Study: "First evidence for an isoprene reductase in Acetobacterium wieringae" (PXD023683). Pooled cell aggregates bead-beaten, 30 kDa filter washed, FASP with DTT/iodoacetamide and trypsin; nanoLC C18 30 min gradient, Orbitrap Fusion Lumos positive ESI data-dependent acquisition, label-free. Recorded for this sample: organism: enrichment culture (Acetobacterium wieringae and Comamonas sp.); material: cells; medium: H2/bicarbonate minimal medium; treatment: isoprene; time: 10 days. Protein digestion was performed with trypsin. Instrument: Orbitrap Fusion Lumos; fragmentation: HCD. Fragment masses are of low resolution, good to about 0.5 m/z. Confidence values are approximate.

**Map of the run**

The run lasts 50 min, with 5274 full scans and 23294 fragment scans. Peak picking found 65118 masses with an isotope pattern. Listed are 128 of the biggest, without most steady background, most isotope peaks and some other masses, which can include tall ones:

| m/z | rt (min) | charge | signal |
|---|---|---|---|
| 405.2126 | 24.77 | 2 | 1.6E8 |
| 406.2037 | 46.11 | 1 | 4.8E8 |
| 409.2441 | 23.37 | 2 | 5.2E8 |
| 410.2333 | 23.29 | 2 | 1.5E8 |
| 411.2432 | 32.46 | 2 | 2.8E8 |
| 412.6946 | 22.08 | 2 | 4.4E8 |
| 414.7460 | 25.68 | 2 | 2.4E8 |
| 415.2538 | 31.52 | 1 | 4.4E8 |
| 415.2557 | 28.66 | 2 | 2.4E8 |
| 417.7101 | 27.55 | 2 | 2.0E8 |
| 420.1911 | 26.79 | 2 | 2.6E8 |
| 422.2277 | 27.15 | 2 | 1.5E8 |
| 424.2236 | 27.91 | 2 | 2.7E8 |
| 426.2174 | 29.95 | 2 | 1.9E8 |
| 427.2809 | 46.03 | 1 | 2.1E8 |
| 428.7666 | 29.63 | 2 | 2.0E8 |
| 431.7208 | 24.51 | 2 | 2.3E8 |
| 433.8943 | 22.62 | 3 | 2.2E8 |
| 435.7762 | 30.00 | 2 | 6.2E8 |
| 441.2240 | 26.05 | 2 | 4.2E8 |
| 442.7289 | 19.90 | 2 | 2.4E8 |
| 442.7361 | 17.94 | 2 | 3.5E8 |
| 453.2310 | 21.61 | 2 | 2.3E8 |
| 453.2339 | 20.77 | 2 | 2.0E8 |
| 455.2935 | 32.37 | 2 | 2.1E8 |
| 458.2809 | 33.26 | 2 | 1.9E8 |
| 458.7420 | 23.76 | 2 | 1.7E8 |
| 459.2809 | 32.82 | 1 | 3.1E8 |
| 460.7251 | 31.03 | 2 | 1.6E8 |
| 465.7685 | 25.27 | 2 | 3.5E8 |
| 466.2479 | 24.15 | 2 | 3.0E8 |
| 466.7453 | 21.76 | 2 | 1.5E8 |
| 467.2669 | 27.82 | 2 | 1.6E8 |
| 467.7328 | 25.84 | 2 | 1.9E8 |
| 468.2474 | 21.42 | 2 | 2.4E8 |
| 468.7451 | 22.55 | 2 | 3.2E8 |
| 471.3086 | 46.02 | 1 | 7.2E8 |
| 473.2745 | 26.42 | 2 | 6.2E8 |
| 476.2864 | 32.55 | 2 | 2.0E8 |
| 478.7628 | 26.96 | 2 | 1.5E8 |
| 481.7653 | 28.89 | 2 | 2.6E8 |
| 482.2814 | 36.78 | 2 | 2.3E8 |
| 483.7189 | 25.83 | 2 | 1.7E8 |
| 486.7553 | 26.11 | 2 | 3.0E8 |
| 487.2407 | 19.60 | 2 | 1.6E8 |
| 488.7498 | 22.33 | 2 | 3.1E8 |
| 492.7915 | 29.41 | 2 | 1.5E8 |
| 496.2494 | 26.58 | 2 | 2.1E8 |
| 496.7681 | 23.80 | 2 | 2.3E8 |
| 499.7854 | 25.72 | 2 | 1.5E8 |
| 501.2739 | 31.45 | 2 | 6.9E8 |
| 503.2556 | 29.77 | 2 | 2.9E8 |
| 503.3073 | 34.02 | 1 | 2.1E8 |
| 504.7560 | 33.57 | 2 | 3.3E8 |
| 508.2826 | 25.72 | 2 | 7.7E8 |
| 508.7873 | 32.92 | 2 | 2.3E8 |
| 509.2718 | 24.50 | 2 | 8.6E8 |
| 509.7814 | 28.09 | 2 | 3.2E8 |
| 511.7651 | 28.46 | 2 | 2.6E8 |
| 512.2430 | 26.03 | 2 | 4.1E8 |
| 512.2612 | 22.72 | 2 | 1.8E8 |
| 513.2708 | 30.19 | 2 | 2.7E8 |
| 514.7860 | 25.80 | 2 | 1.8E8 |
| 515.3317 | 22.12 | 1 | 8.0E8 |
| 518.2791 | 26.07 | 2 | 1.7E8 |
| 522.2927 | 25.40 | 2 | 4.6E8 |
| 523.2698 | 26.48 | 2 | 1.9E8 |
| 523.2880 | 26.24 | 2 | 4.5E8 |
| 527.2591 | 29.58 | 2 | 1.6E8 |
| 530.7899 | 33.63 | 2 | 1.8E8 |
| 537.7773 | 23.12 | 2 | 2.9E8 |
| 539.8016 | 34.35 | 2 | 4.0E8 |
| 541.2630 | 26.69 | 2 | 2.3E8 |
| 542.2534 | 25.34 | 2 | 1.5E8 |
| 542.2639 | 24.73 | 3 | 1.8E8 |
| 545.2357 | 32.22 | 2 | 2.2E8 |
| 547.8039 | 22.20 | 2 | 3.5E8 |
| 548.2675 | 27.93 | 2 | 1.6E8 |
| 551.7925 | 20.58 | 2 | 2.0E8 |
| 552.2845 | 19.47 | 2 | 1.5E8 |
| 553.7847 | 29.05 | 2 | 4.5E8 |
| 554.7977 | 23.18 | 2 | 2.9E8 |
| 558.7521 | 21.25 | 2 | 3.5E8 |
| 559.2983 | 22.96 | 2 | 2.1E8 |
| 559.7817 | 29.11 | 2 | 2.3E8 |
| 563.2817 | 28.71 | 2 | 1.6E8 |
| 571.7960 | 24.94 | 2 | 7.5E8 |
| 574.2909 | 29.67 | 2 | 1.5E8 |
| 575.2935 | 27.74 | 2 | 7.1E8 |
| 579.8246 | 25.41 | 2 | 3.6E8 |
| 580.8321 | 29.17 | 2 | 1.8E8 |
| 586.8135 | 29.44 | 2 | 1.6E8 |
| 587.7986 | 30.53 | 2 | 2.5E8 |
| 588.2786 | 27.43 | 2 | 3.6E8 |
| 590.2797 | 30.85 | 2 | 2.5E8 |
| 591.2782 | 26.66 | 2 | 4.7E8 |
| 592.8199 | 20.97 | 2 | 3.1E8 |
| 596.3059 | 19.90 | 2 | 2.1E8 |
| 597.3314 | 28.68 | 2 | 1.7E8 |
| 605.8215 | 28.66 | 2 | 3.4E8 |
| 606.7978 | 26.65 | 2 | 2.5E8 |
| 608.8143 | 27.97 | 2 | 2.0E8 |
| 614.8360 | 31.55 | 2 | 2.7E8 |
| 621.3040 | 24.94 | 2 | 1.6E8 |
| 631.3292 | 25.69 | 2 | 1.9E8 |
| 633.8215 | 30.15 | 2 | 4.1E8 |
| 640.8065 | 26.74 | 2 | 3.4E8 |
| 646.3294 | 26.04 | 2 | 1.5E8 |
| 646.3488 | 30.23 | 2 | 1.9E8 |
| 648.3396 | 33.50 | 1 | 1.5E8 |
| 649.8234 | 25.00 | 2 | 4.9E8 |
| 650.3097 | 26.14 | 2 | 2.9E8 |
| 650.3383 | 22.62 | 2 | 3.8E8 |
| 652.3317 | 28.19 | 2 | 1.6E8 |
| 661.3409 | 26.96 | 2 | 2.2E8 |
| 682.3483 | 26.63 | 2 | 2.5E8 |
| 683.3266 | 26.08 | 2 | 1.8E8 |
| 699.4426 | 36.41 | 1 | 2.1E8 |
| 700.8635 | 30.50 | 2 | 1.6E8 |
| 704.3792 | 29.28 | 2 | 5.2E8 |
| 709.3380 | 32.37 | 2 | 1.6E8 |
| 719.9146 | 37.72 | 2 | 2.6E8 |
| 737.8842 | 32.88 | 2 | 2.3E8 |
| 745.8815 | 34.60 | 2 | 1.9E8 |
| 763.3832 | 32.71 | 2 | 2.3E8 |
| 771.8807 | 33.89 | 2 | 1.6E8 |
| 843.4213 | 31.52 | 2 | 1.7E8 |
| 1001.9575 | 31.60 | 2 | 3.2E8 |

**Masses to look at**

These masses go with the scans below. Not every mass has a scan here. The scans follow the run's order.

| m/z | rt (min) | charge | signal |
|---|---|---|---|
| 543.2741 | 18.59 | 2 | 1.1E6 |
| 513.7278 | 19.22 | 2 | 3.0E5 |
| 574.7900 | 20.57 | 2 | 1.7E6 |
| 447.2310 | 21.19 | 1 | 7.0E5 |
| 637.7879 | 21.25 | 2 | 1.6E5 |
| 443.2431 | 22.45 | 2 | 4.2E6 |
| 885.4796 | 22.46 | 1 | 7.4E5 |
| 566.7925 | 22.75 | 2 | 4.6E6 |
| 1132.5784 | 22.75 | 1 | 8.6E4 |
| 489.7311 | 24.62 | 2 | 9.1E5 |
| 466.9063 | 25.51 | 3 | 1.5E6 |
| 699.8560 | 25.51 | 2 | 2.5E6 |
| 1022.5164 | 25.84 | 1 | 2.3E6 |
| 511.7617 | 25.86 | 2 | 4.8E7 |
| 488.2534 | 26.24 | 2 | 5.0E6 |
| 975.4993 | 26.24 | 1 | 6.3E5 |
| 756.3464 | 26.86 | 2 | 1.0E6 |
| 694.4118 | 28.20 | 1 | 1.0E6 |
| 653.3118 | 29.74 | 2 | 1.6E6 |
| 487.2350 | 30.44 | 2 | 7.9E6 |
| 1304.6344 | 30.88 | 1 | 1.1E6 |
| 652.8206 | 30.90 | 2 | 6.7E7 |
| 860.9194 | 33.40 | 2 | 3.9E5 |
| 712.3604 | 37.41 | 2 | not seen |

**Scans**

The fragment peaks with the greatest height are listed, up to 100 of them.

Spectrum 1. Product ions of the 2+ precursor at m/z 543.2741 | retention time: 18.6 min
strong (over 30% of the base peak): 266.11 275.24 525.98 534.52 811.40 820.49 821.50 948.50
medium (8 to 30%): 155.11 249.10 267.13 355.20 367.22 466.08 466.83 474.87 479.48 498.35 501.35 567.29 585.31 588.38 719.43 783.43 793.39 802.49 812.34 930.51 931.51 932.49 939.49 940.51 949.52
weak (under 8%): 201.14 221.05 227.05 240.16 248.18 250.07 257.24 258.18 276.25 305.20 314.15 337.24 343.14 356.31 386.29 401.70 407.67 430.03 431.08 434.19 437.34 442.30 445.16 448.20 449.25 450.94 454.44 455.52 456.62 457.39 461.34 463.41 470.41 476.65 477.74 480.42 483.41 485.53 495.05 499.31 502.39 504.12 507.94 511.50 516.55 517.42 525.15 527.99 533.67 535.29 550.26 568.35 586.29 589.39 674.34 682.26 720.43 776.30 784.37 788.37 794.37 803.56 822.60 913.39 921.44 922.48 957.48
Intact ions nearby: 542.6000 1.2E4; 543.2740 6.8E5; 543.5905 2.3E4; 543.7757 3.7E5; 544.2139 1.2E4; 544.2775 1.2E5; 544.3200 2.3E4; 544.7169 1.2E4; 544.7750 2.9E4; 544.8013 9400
Proposed peptide: HQTMSPEKK
Confidence in the match: 0.99
Other possibilities: -
Identified fragments:
y2: 275.24
y4: 501.35
y5: 588.38
y6: 719.43
y7: 820.49
y8: 948.50
y8^2+: 474.87
b2: 266.11
b3: 367.22
b4: 498.35
b5: 585.31
b6: 682.26
b7: 811.40
b8: 939.49
y2-18: 257.24
y3-18: 386.29
y4-18: 483.41
y7-18: 802.49
y8-18: 930.51
y8-17: 931.51
b2-18: 248.18
b2-17: 249.10
b5-18: 567.29
b7-18: 793.39
b8-18: 921.44
b8-17: 922.48
a7: 783.43
precursor-18^2+: 534.52
b4 isotope: 499.31
y4 isotope: 502.39
b5 isotope: 586.29
y5 isotope: 589.39
y6 isotope: 720.43
y7-18 isotope: 803.56
b7 isotope: 812.34
y7 isotope: 821.50
y8-17 isotope: 932.49
b8 isotope: 940.51
y8 isotope: 949.52

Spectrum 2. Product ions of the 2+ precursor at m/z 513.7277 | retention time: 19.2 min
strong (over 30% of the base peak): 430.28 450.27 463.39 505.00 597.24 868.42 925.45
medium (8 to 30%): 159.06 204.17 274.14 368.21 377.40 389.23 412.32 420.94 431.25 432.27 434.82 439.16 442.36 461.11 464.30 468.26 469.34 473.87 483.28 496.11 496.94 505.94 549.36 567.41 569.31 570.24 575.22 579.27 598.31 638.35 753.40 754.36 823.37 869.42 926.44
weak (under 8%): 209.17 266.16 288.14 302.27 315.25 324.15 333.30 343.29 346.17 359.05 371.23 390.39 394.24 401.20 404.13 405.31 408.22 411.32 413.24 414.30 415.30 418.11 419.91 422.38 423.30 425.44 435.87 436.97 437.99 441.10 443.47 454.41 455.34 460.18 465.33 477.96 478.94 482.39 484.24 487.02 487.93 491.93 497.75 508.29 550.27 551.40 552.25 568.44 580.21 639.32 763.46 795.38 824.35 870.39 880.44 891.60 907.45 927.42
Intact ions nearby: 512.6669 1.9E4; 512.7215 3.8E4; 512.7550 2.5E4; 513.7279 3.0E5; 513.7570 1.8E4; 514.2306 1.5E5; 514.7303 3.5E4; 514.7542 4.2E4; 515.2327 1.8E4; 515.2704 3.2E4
Proposed peptide: TGDDAHPEGK
Confidence in the match: 0.99
Other possibilities: -
Identified fragments:
y2: 204.17
y3: 333.30
y4: 430.28
y5: 567.41
y6: 638.35
y7: 753.40
y7^2+: 377.40
y8: 868.42
y8^2+: 434.82
y9: 925.45
y9^2+: 463.39
b2: 159.06
b3: 274.14
b4: 389.23
b5: 460.18
b6: 597.24
b8: 823.37
b9: 880.44
y3-18: 315.25
y5-18: 549.36
y9-18: 907.45
b4-18: 371.23
b6-18: 579.27
a6: 569.31
a8: 795.38
b8^2+ or y4-18: 412.32
precursor-18^2+: 505.00
y4 isotope: 431.25
y5 isotope: 568.44
b6-18 isotope: 580.21
b6 isotope: 598.31
y6 isotope: 639.32
y7 isotope: 754.36
b8 isotope: 824.35
y8 isotope: 869.42
y9 isotope: 926.44

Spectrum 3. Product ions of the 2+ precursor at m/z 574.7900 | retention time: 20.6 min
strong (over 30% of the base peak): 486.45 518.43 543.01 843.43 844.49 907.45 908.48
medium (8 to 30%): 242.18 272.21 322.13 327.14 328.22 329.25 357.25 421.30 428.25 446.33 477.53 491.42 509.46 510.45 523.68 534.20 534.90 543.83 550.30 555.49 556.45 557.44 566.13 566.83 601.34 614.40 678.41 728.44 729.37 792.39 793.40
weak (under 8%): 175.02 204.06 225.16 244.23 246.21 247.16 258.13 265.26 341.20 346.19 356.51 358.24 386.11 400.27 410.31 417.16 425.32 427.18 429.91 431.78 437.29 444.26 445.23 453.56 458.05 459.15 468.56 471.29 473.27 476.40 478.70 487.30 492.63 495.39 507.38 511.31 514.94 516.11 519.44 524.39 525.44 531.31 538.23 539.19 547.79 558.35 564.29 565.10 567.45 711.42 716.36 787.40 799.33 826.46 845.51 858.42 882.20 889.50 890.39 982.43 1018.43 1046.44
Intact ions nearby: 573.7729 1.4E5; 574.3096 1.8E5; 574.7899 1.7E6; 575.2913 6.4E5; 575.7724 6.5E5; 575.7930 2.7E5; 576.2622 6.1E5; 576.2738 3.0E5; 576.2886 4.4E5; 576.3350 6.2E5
Proposed peptide: LKDNQEVM(ox)R
Confidence in the match: 0.99
Other possibilities: -
Identified fragments:
y2: 322.13
y3: 421.30
y4: 550.30
y5: 678.41
y6: 792.39
y7: 907.45
y8^2+: 518.43
b2: 242.18
b3: 357.25
b4: 471.29
b6: 728.44
y7-18: 889.50
y7-17: 890.39
y8-18^2+: 509.46
b2-17: 225.16
b6-17: 711.42
a3: 329.25
precursor-18^2+: 566.13
b6 isotope: 729.37
y6 isotope: 793.40
y7 isotope: 908.48

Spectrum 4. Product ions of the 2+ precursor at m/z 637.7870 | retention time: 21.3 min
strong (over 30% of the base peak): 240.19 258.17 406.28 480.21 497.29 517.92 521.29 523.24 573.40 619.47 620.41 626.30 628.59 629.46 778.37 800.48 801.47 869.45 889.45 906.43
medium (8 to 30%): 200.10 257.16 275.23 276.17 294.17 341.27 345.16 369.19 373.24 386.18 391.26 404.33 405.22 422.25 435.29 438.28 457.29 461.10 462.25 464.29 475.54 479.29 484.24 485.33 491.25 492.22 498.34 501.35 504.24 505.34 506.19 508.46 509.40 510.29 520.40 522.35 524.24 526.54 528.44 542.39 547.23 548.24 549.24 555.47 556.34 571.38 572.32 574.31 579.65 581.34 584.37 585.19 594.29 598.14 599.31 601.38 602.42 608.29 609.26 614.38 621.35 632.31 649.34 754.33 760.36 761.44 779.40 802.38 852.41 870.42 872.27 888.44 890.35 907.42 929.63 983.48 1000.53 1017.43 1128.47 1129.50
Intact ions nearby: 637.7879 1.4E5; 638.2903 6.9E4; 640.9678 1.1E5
Proposed peptide: (pyro)-QEKQEQDMQK
Confidence in the match: 0.99
Other possibilities: -
Identified fragments:
y2: 275.23
y3: 406.28
y4: 521.29
y5: 649.34
y6: 778.37
y7: 906.43
y8^2+: 517.92
b3: 369.19
b4: 497.29
b5: 626.30
b6: 754.33
b7: 869.45
b8: 1000.53
b9: 1128.47
y2-18: 257.16
y2-17: 258.17
y4-17: 504.24
y5-17: 632.31
y6-18: 760.36
y7-18: 888.44
b4-18: 479.29
b4-17: 480.21
b5-18: 608.29
b5-17: 609.26
b7-17: 852.41
a3: 341.27
precursor-18^2+: 628.59
b4 isotope: 498.34
y4 isotope: 522.35
y6 isotope: 779.40
b7 isotope: 870.42
y7 isotope: 907.42
b9 isotope: 1129.50

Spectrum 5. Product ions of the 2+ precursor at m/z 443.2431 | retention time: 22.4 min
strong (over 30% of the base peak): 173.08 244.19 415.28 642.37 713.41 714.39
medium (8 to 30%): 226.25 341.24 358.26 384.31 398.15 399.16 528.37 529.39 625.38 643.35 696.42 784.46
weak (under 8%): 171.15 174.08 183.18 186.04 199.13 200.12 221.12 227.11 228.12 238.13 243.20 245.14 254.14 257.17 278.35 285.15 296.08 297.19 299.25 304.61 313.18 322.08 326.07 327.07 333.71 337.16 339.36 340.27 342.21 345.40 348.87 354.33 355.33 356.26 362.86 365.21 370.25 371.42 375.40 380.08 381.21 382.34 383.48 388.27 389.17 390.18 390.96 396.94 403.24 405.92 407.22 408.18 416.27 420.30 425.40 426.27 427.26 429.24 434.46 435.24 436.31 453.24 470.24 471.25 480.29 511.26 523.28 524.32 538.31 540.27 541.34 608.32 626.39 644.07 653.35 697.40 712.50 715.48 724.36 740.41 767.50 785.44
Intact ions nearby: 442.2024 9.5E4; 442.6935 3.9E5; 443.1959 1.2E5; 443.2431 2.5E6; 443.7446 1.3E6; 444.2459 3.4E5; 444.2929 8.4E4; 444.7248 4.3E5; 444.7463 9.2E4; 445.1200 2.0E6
Proposed peptide: TAANLGNPK
Confidence in the match: 0.99
Other possibilities: -
Identified fragments:
y4: 415.28
y6: 642.37
y7: 713.41
y8: 784.46
b2: 173.08
y4-17: 398.15
y7-17: 696.42
y8-17: 767.50
b5-18: 453.24
y2-18 or b3-18: 226.25
y2 or b3: 244.19
y3-17 or b4-17: 341.24
y3 or b4: 358.26
y5 or b6: 528.37
b7-17 or y6-17: 625.38
y4 isotope: 416.27
y6 isotope: 643.35
y7-17 isotope: 697.40
y7 isotope: 714.39
y8 isotope: 785.44

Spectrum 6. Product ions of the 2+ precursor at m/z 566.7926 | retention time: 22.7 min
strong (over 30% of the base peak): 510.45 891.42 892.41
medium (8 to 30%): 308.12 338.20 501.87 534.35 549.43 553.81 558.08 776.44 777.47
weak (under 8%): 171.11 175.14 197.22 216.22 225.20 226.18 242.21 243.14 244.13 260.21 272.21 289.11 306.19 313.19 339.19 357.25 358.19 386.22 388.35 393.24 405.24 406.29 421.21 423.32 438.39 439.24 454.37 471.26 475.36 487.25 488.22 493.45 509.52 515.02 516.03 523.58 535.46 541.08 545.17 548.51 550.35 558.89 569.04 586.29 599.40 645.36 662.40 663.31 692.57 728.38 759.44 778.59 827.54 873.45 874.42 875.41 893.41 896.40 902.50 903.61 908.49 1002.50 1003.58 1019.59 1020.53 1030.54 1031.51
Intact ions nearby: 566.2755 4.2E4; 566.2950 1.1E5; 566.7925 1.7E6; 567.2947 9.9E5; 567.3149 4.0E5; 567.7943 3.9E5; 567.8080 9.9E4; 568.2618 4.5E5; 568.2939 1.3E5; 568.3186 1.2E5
Relative to scan 3, the neutral mass is about 15.99 Da lighter. Shared peaks include that scan's b2 and b3. Moved by the same mass: scan 3's y2 to 306.19, y3 to 405.24, y4 to 534.35, y5 to 662.40, y6 to 776.44.
Proposed peptide: LKDNQEVMR
Confidence in the match: 0.99
Other possibilities: -
Identified fragments:
y1: 175.14
y2: 306.19
y3: 405.24
y4: 534.35
y5: 662.40
y6: 776.44
y7: 891.42
y8: 1019.59
y8^2+: 510.45
b2: 242.21
b3: 357.25
y7-17: 874.42
y8-17: 1002.50
b2-17: 225.20
precursor-18^2+: 558.08
y3 isotope: 406.29
y5 isotope: 663.31
y6 isotope: 777.47
y7-17 isotope: 875.41
y7 isotope: 892.41
y8 isotope: 1020.53

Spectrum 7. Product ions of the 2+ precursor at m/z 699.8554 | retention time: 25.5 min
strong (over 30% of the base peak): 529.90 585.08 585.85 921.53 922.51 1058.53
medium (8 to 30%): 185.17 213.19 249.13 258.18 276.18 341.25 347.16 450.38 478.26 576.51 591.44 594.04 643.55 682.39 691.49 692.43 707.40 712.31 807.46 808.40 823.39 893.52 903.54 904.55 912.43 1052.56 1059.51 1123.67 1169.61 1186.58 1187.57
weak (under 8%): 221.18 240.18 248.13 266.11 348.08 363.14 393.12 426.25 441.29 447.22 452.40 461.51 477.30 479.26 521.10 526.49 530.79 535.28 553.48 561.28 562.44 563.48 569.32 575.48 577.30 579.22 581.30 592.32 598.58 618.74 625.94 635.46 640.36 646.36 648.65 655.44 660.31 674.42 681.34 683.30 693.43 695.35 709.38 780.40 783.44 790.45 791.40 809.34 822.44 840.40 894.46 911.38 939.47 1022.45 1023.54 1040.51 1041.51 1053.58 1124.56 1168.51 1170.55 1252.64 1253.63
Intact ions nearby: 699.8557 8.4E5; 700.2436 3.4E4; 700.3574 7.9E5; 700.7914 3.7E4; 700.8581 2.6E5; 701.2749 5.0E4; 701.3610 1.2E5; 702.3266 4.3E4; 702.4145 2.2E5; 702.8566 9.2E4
Proposed peptide: LVQHNDTLMAEK
Confidence in the match: 0.99
Other possibilities: -
Identified fragments:
y2: 276.18
y3: 347.16
y5: 591.44
y6: 692.43
y7: 807.46
y9: 1058.53
y9^2+: 529.90
y10: 1186.58
y10^2+: 594.04
y11^2+: 643.55
b2: 213.19
b3: 341.25
b6: 707.40
b7: 808.40
b9: 1052.56
b10: 1123.67
b11: 1252.64
y2-18: 258.18
y6-18: 674.42
y9-18: 1040.51
y10-18: 1168.51
y10-17: 1169.61
y10-18^2+: 585.08
b8-18: 903.54
a2: 185.17
a4: 450.38
a7: 780.40
a8: 893.52
y4 or b4: 478.26
y8 or b8: 921.53
y6 isotope: 693.43
b7 isotope: 809.34
b8-18 isotope: 904.55
b9 isotope: 1053.58
y9 isotope: 1059.51
b10 isotope: 1124.56
y10-17 isotope: 1170.55
y10 isotope: 1187.57
b11 isotope: 1253.63

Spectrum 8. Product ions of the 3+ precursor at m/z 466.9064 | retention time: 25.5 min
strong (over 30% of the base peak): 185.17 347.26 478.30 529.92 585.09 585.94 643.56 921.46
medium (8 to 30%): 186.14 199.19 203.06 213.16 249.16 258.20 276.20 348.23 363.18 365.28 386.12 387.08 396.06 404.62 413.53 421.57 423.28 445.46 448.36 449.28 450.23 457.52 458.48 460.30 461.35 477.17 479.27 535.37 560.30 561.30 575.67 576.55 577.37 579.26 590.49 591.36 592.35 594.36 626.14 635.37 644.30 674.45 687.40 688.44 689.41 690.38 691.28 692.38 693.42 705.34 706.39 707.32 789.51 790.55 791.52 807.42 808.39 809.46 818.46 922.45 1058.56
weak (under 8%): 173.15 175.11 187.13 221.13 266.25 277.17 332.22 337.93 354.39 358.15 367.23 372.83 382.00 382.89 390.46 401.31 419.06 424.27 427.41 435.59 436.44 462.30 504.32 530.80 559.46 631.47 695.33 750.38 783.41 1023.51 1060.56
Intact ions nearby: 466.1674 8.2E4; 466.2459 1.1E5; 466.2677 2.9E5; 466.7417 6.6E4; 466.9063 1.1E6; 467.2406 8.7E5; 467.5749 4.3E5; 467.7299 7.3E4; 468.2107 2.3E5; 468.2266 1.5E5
Same neutral mass as scan 7, in a different charge state and at about the same time. Shared peaks include that scan's y2, y3, y5, y6, y7, y9, y9^2+ and y11^2+.
Proposed peptide: LVQHNDTLMAEK
Confidence in the match: 0.99
Other possibilities: -
Identified fragments:
y2: 276.20
y3: 347.26
y5: 591.36
y6: 692.38
y7: 807.42
y9: 1058.56
y9^2+: 529.92
y11^2+: 643.56
b2: 213.16
b6^2+: 354.39
b7: 808.39
y2-18: 258.20
a2: 185.17
b4-18 or y4-18: 460.30
y4 or b4: 478.30
y8 or b8: 921.46
y6 isotope: 693.42
b7 isotope: 809.46

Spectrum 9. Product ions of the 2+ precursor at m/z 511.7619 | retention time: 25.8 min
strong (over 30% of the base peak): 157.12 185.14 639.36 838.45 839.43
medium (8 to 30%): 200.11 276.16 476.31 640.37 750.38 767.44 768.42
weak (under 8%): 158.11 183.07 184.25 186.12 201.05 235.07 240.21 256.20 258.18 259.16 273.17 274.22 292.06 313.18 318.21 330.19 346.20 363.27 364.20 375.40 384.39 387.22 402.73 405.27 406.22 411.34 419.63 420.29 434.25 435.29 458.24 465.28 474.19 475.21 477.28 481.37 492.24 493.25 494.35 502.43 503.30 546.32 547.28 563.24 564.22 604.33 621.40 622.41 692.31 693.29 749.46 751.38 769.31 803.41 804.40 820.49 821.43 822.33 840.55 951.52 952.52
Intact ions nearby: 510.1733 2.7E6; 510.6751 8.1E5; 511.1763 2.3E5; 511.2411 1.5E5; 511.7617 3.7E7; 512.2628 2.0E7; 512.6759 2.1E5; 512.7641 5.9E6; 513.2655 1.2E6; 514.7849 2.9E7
Proposed peptide: ALAQYAEEK
Confidence in the match: 0.99
Other possibilities: -
Identified fragments:
y2: 276.16
y3: 405.27
y4: 476.31
y5: 639.36
y6: 767.44
y7: 838.45
y8: 951.52
b2: 185.14
b3: 256.20
y2-18: 258.18
y3-18: 387.22
y5-18: 621.40
y6-18: 749.46
y6-17: 750.38
y7-17: 821.43
a2: 157.12
y3 isotope: 406.22
y4 isotope: 477.28
y5 isotope: 640.37
y6-17 isotope: 751.38
y6 isotope: 768.42
y7-17 isotope: 822.33
y7 isotope: 839.43
y8 isotope: 952.52

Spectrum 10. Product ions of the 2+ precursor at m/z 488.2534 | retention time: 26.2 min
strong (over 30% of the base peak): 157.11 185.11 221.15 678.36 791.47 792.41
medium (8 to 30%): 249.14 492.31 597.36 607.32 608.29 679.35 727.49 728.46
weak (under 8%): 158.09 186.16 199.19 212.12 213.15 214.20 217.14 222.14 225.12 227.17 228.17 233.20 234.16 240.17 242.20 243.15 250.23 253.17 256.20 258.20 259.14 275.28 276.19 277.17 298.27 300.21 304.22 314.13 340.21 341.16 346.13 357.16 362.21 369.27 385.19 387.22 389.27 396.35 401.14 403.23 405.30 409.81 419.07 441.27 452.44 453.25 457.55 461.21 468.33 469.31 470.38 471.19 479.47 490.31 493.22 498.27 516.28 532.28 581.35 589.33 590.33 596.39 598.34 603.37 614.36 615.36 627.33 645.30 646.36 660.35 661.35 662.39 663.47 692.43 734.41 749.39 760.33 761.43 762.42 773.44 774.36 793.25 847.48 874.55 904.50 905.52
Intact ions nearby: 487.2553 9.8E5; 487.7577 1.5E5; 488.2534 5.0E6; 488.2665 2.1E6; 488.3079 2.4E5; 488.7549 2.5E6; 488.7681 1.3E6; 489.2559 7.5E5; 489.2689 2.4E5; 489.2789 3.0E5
Proposed peptide: ALLADSEEK
Confidence in the match: 0.99
Other possibilities: -
Identified fragments:
y2: 276.19
y3: 405.30
y4: 492.31
y5: 607.32
y5^2+: 304.22
y6: 678.36
y7: 791.47
y8: 904.50
b2: 185.11
b3: 298.27
y2-18: 258.20
y6-18: 660.35
y7-18: 773.44
a2: 157.11
y4 isotope: 493.22
y5 isotope: 608.29
y6 isotope: 679.35
y7 isotope: 792.41
y8 isotope: 905.52

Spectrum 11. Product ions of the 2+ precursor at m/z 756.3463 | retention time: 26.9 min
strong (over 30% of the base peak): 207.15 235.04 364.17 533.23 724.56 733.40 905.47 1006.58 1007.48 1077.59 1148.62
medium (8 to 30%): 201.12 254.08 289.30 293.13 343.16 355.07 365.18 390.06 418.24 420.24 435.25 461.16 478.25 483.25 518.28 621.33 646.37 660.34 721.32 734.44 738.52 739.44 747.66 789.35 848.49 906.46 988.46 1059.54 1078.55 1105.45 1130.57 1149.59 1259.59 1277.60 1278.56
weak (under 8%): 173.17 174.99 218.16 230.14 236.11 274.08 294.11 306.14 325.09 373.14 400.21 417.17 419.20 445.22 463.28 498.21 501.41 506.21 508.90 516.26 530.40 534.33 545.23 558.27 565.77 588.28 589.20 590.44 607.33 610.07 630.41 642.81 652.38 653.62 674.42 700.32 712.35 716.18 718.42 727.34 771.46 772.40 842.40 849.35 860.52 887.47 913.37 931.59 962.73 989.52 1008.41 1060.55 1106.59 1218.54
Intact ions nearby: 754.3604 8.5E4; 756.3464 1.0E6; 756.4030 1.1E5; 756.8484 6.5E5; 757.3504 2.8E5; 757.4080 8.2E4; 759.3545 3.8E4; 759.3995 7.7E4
Proposed peptide: AYEAATGDSLDEAAK
Confidence in the match: 0.99
Other possibilities: -
Identified fragments:
y2: 218.16
y3: 289.30
y4: 418.24
y5: 533.23
y6: 646.37
y7: 733.40
y8: 848.49
y9: 905.47
y10: 1006.58
y11: 1077.59
y12: 1148.62
y13: 1277.60
y14^2+: 721.32
b2: 235.04
b3: 364.17
b4: 435.25
b5: 506.21
b6: 607.33
y2-17: 201.12
y4-18: 400.21
y5-17: 516.26
y9-18: 887.47
y10-18: 988.46
y11-18: 1059.54
y12-18: 1130.57
y13-18: 1259.59
b4-18: 417.17
a2: 207.15
a5: 478.25
precursor-18^2+: 747.66
b3 isotope: 365.18
y4 isotope: 419.20
y5 isotope: 534.33
y7 isotope: 734.44
y8 isotope: 849.35
y9 isotope: 906.46
y10 isotope: 1007.48
y11 isotope: 1078.55
y12 isotope: 1149.59
y13 isotope: 1278.56

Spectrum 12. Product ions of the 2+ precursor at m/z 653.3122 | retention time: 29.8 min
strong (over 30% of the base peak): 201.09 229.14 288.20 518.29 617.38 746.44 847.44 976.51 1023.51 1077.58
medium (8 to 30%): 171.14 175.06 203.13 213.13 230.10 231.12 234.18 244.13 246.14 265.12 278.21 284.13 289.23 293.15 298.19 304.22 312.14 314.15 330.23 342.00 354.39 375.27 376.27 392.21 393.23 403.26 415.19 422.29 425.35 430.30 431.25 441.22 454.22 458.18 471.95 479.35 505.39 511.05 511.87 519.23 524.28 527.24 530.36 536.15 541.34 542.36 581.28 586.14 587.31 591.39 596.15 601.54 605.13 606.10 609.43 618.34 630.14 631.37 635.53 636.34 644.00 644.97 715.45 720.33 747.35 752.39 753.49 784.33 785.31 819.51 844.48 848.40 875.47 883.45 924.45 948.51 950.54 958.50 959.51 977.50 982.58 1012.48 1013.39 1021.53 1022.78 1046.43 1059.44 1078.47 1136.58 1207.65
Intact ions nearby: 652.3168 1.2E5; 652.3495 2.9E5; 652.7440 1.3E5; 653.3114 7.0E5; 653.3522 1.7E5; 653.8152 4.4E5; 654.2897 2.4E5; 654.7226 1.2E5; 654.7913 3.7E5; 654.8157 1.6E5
Proposed peptide: DLTETEVN(deam)DLR
Confidence in the match: 0.99
Other possibilities: -
Identified fragments:
y1: 175.06
y2: 288.20
y3: 403.26
y4: 518.29
y5: 617.38
y6: 746.44
y7: 847.44
y8: 976.51
y9: 1077.58
b2: 229.14
b3: 330.23
y8-18: 958.50
b3-18: 312.14
b4-18: 441.22
a2: 201.09
a4: 431.25
y4 isotope: 519.23
y5 isotope: 618.34
y6 isotope: 747.35
y7 isotope: 848.40
y8 isotope: 977.50
y9 isotope: 1078.47

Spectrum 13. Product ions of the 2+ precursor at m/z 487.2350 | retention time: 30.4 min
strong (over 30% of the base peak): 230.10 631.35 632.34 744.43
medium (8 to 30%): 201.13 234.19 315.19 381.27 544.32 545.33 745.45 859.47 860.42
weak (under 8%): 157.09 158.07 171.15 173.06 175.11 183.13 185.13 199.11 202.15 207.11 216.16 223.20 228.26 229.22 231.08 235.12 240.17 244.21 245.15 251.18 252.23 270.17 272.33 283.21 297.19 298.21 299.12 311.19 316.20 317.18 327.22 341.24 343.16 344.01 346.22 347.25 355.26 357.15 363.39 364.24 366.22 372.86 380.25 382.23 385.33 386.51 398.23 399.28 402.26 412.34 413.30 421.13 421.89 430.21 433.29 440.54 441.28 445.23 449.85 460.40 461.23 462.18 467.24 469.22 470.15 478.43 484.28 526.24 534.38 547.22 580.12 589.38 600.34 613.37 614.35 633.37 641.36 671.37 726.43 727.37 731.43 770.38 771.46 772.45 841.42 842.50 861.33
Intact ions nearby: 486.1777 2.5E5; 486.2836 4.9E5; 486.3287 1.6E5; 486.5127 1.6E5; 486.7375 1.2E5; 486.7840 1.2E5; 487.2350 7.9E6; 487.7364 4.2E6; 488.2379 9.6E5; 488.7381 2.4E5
Proposed peptide: GGDLSYFSK
Confidence in the match: 0.99
Other possibilities: -
Identified fragments:
y2: 234.19
y3: 381.27
y4: 544.32
y5: 631.35
y6: 744.43
y7: 859.47
b3: 230.10
b4: 343.16
b5: 430.21
y2-18: 216.16
y5-18: 613.37
y6-18: 726.43
y7-18: 841.42
a4: 315.19
a5: 402.26
y3 isotope: 382.23
y4 isotope: 545.33
y5 isotope: 632.34
y6 isotope: 745.45
y7 isotope: 860.42

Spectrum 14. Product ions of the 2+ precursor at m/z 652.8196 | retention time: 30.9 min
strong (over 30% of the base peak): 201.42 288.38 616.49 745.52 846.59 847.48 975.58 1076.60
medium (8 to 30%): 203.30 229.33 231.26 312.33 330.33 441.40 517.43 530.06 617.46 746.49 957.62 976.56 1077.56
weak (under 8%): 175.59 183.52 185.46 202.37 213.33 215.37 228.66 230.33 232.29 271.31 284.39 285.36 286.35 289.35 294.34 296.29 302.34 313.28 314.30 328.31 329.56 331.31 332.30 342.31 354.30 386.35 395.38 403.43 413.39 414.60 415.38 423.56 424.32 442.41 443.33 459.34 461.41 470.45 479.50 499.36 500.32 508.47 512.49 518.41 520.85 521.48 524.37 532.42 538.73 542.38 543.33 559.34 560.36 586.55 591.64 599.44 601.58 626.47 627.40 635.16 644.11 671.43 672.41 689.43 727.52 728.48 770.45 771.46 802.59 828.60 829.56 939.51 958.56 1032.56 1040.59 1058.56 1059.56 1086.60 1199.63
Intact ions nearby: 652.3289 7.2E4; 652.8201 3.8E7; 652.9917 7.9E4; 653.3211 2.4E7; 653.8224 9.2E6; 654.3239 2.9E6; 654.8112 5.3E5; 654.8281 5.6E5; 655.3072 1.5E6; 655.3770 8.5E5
Against scan 12, the neutral mass is about 0.99 Da lighter. The peaks in common include that scan's b2, b3, y2 and y3.
Proposed peptide: DLTETEVNDLR
Confidence in the match: 0.99
Other possibilities: -
Identified fragments:
y2: 288.38
y3: 403.43
y4: 517.43
y5: 616.49
y6: 745.52
y7: 846.59
y8: 975.58
y9: 1076.60
b2: 229.33
b3: 330.33
b4: 459.34
b5: 560.36
y4-18: 499.36
y4-17: 500.32
y6-18: 727.52
y7-18: 828.60
y7-17: 829.56
y8-18: 957.62
y9-18: 1058.56
y9-18^2+: 530.06
b3-18: 312.33
b4-18: 441.40
b5-18: 542.38
b6-18: 671.43
a2: 201.42
precursor-18^2+: 644.11
b4-18 isotope: 442.41
y4 isotope: 518.41
b5-18 isotope: 543.33
y5 isotope: 617.46
b6-18 isotope: 672.41
y6 isotope: 746.49
y7 isotope: 847.48
y8 isotope: 976.56
y9 isotope: 1077.56

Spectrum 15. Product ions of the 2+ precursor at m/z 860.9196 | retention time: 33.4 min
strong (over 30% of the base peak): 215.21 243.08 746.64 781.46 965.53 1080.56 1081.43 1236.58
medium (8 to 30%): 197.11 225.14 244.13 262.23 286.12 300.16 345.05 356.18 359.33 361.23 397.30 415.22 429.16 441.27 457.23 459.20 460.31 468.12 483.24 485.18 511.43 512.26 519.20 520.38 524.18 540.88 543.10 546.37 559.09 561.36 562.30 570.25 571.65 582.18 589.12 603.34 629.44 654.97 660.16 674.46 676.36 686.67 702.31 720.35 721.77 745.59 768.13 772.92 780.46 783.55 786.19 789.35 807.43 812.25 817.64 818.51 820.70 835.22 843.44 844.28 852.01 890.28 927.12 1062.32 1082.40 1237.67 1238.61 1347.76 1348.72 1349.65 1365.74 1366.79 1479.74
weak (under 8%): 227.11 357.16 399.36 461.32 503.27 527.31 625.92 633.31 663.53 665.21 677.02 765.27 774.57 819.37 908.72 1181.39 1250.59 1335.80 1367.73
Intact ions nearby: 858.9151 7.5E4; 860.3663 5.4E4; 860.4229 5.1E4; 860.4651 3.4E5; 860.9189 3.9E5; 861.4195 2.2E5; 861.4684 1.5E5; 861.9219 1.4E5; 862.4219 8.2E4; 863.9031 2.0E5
Proposed peptide: EIIEGVN(deam)GTMDTVVDK
Confidence in the match: 0.90
Other possibilities: -
Identified fragments:
y2: 262.23
y3: 361.23
y4: 460.31
y5: 561.36
y6: 676.36
y7: 807.43
y9: 965.53
y9^2+: 483.24
y10: 1080.56
y10^2+: 540.88
y12: 1236.58
y13: 1365.74
b2: 243.08
b3: 356.18
b4: 485.18
b2-18: 225.14
a2: 215.21
a4: 457.23
precursor-18^2+: 852.01
y10 isotope: 1081.43
y12 isotope: 1237.67
y13 isotope: 1366.79

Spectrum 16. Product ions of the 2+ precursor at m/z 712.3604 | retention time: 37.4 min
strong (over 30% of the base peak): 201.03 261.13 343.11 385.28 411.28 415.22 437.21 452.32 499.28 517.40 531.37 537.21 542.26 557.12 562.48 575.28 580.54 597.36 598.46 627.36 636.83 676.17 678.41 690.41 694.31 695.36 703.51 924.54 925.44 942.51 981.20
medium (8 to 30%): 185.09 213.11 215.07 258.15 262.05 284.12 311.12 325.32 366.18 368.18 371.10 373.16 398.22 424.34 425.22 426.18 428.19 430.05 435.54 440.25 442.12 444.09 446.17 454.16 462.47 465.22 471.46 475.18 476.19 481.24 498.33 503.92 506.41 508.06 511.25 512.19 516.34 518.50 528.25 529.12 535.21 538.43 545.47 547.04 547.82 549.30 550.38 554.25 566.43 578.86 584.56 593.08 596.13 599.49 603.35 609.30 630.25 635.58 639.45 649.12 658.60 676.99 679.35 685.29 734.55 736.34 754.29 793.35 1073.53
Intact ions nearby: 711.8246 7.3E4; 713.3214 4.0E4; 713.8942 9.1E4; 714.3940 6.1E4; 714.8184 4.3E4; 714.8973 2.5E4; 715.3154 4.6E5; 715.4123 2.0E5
Proposed peptide: no confident match

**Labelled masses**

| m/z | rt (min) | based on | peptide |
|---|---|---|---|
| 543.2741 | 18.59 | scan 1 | HQTMSPEKK |
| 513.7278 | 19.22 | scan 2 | TGDDAHPEGK |
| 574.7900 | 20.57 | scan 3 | LKDNQEVM(ox)R |
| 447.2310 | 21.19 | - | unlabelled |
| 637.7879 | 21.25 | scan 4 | (pyro)-QEKQEQDMQK |
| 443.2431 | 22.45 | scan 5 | TAANLGNPK |
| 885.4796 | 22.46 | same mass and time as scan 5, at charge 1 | TAANLGNPK |
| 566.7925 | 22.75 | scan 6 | LKDNQEVMR |
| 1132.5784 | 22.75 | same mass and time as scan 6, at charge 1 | LKDNQEVMR |
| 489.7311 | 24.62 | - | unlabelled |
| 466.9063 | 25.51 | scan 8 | LVQHNDTLMAEK |
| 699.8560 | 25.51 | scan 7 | LVQHNDTLMAEK |
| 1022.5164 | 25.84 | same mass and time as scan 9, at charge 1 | ALAQYAEEK |
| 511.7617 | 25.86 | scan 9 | ALAQYAEEK |
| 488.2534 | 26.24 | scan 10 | ALLADSEEK |
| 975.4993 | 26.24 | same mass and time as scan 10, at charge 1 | ALLADSEEK |
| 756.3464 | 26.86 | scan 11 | AYEAATGDSLDEAAK |
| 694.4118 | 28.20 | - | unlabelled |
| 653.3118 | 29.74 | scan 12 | DLTETEVN(deam)DLR |
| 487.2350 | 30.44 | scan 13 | GGDLSYFSK |
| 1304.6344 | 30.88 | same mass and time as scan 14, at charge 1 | DLTETEVNDLR |
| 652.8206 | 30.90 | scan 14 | DLTETEVNDLR |
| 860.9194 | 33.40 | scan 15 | EIIEGVN(deam)GTMDTVVDK |
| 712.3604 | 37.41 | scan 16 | unlabelled |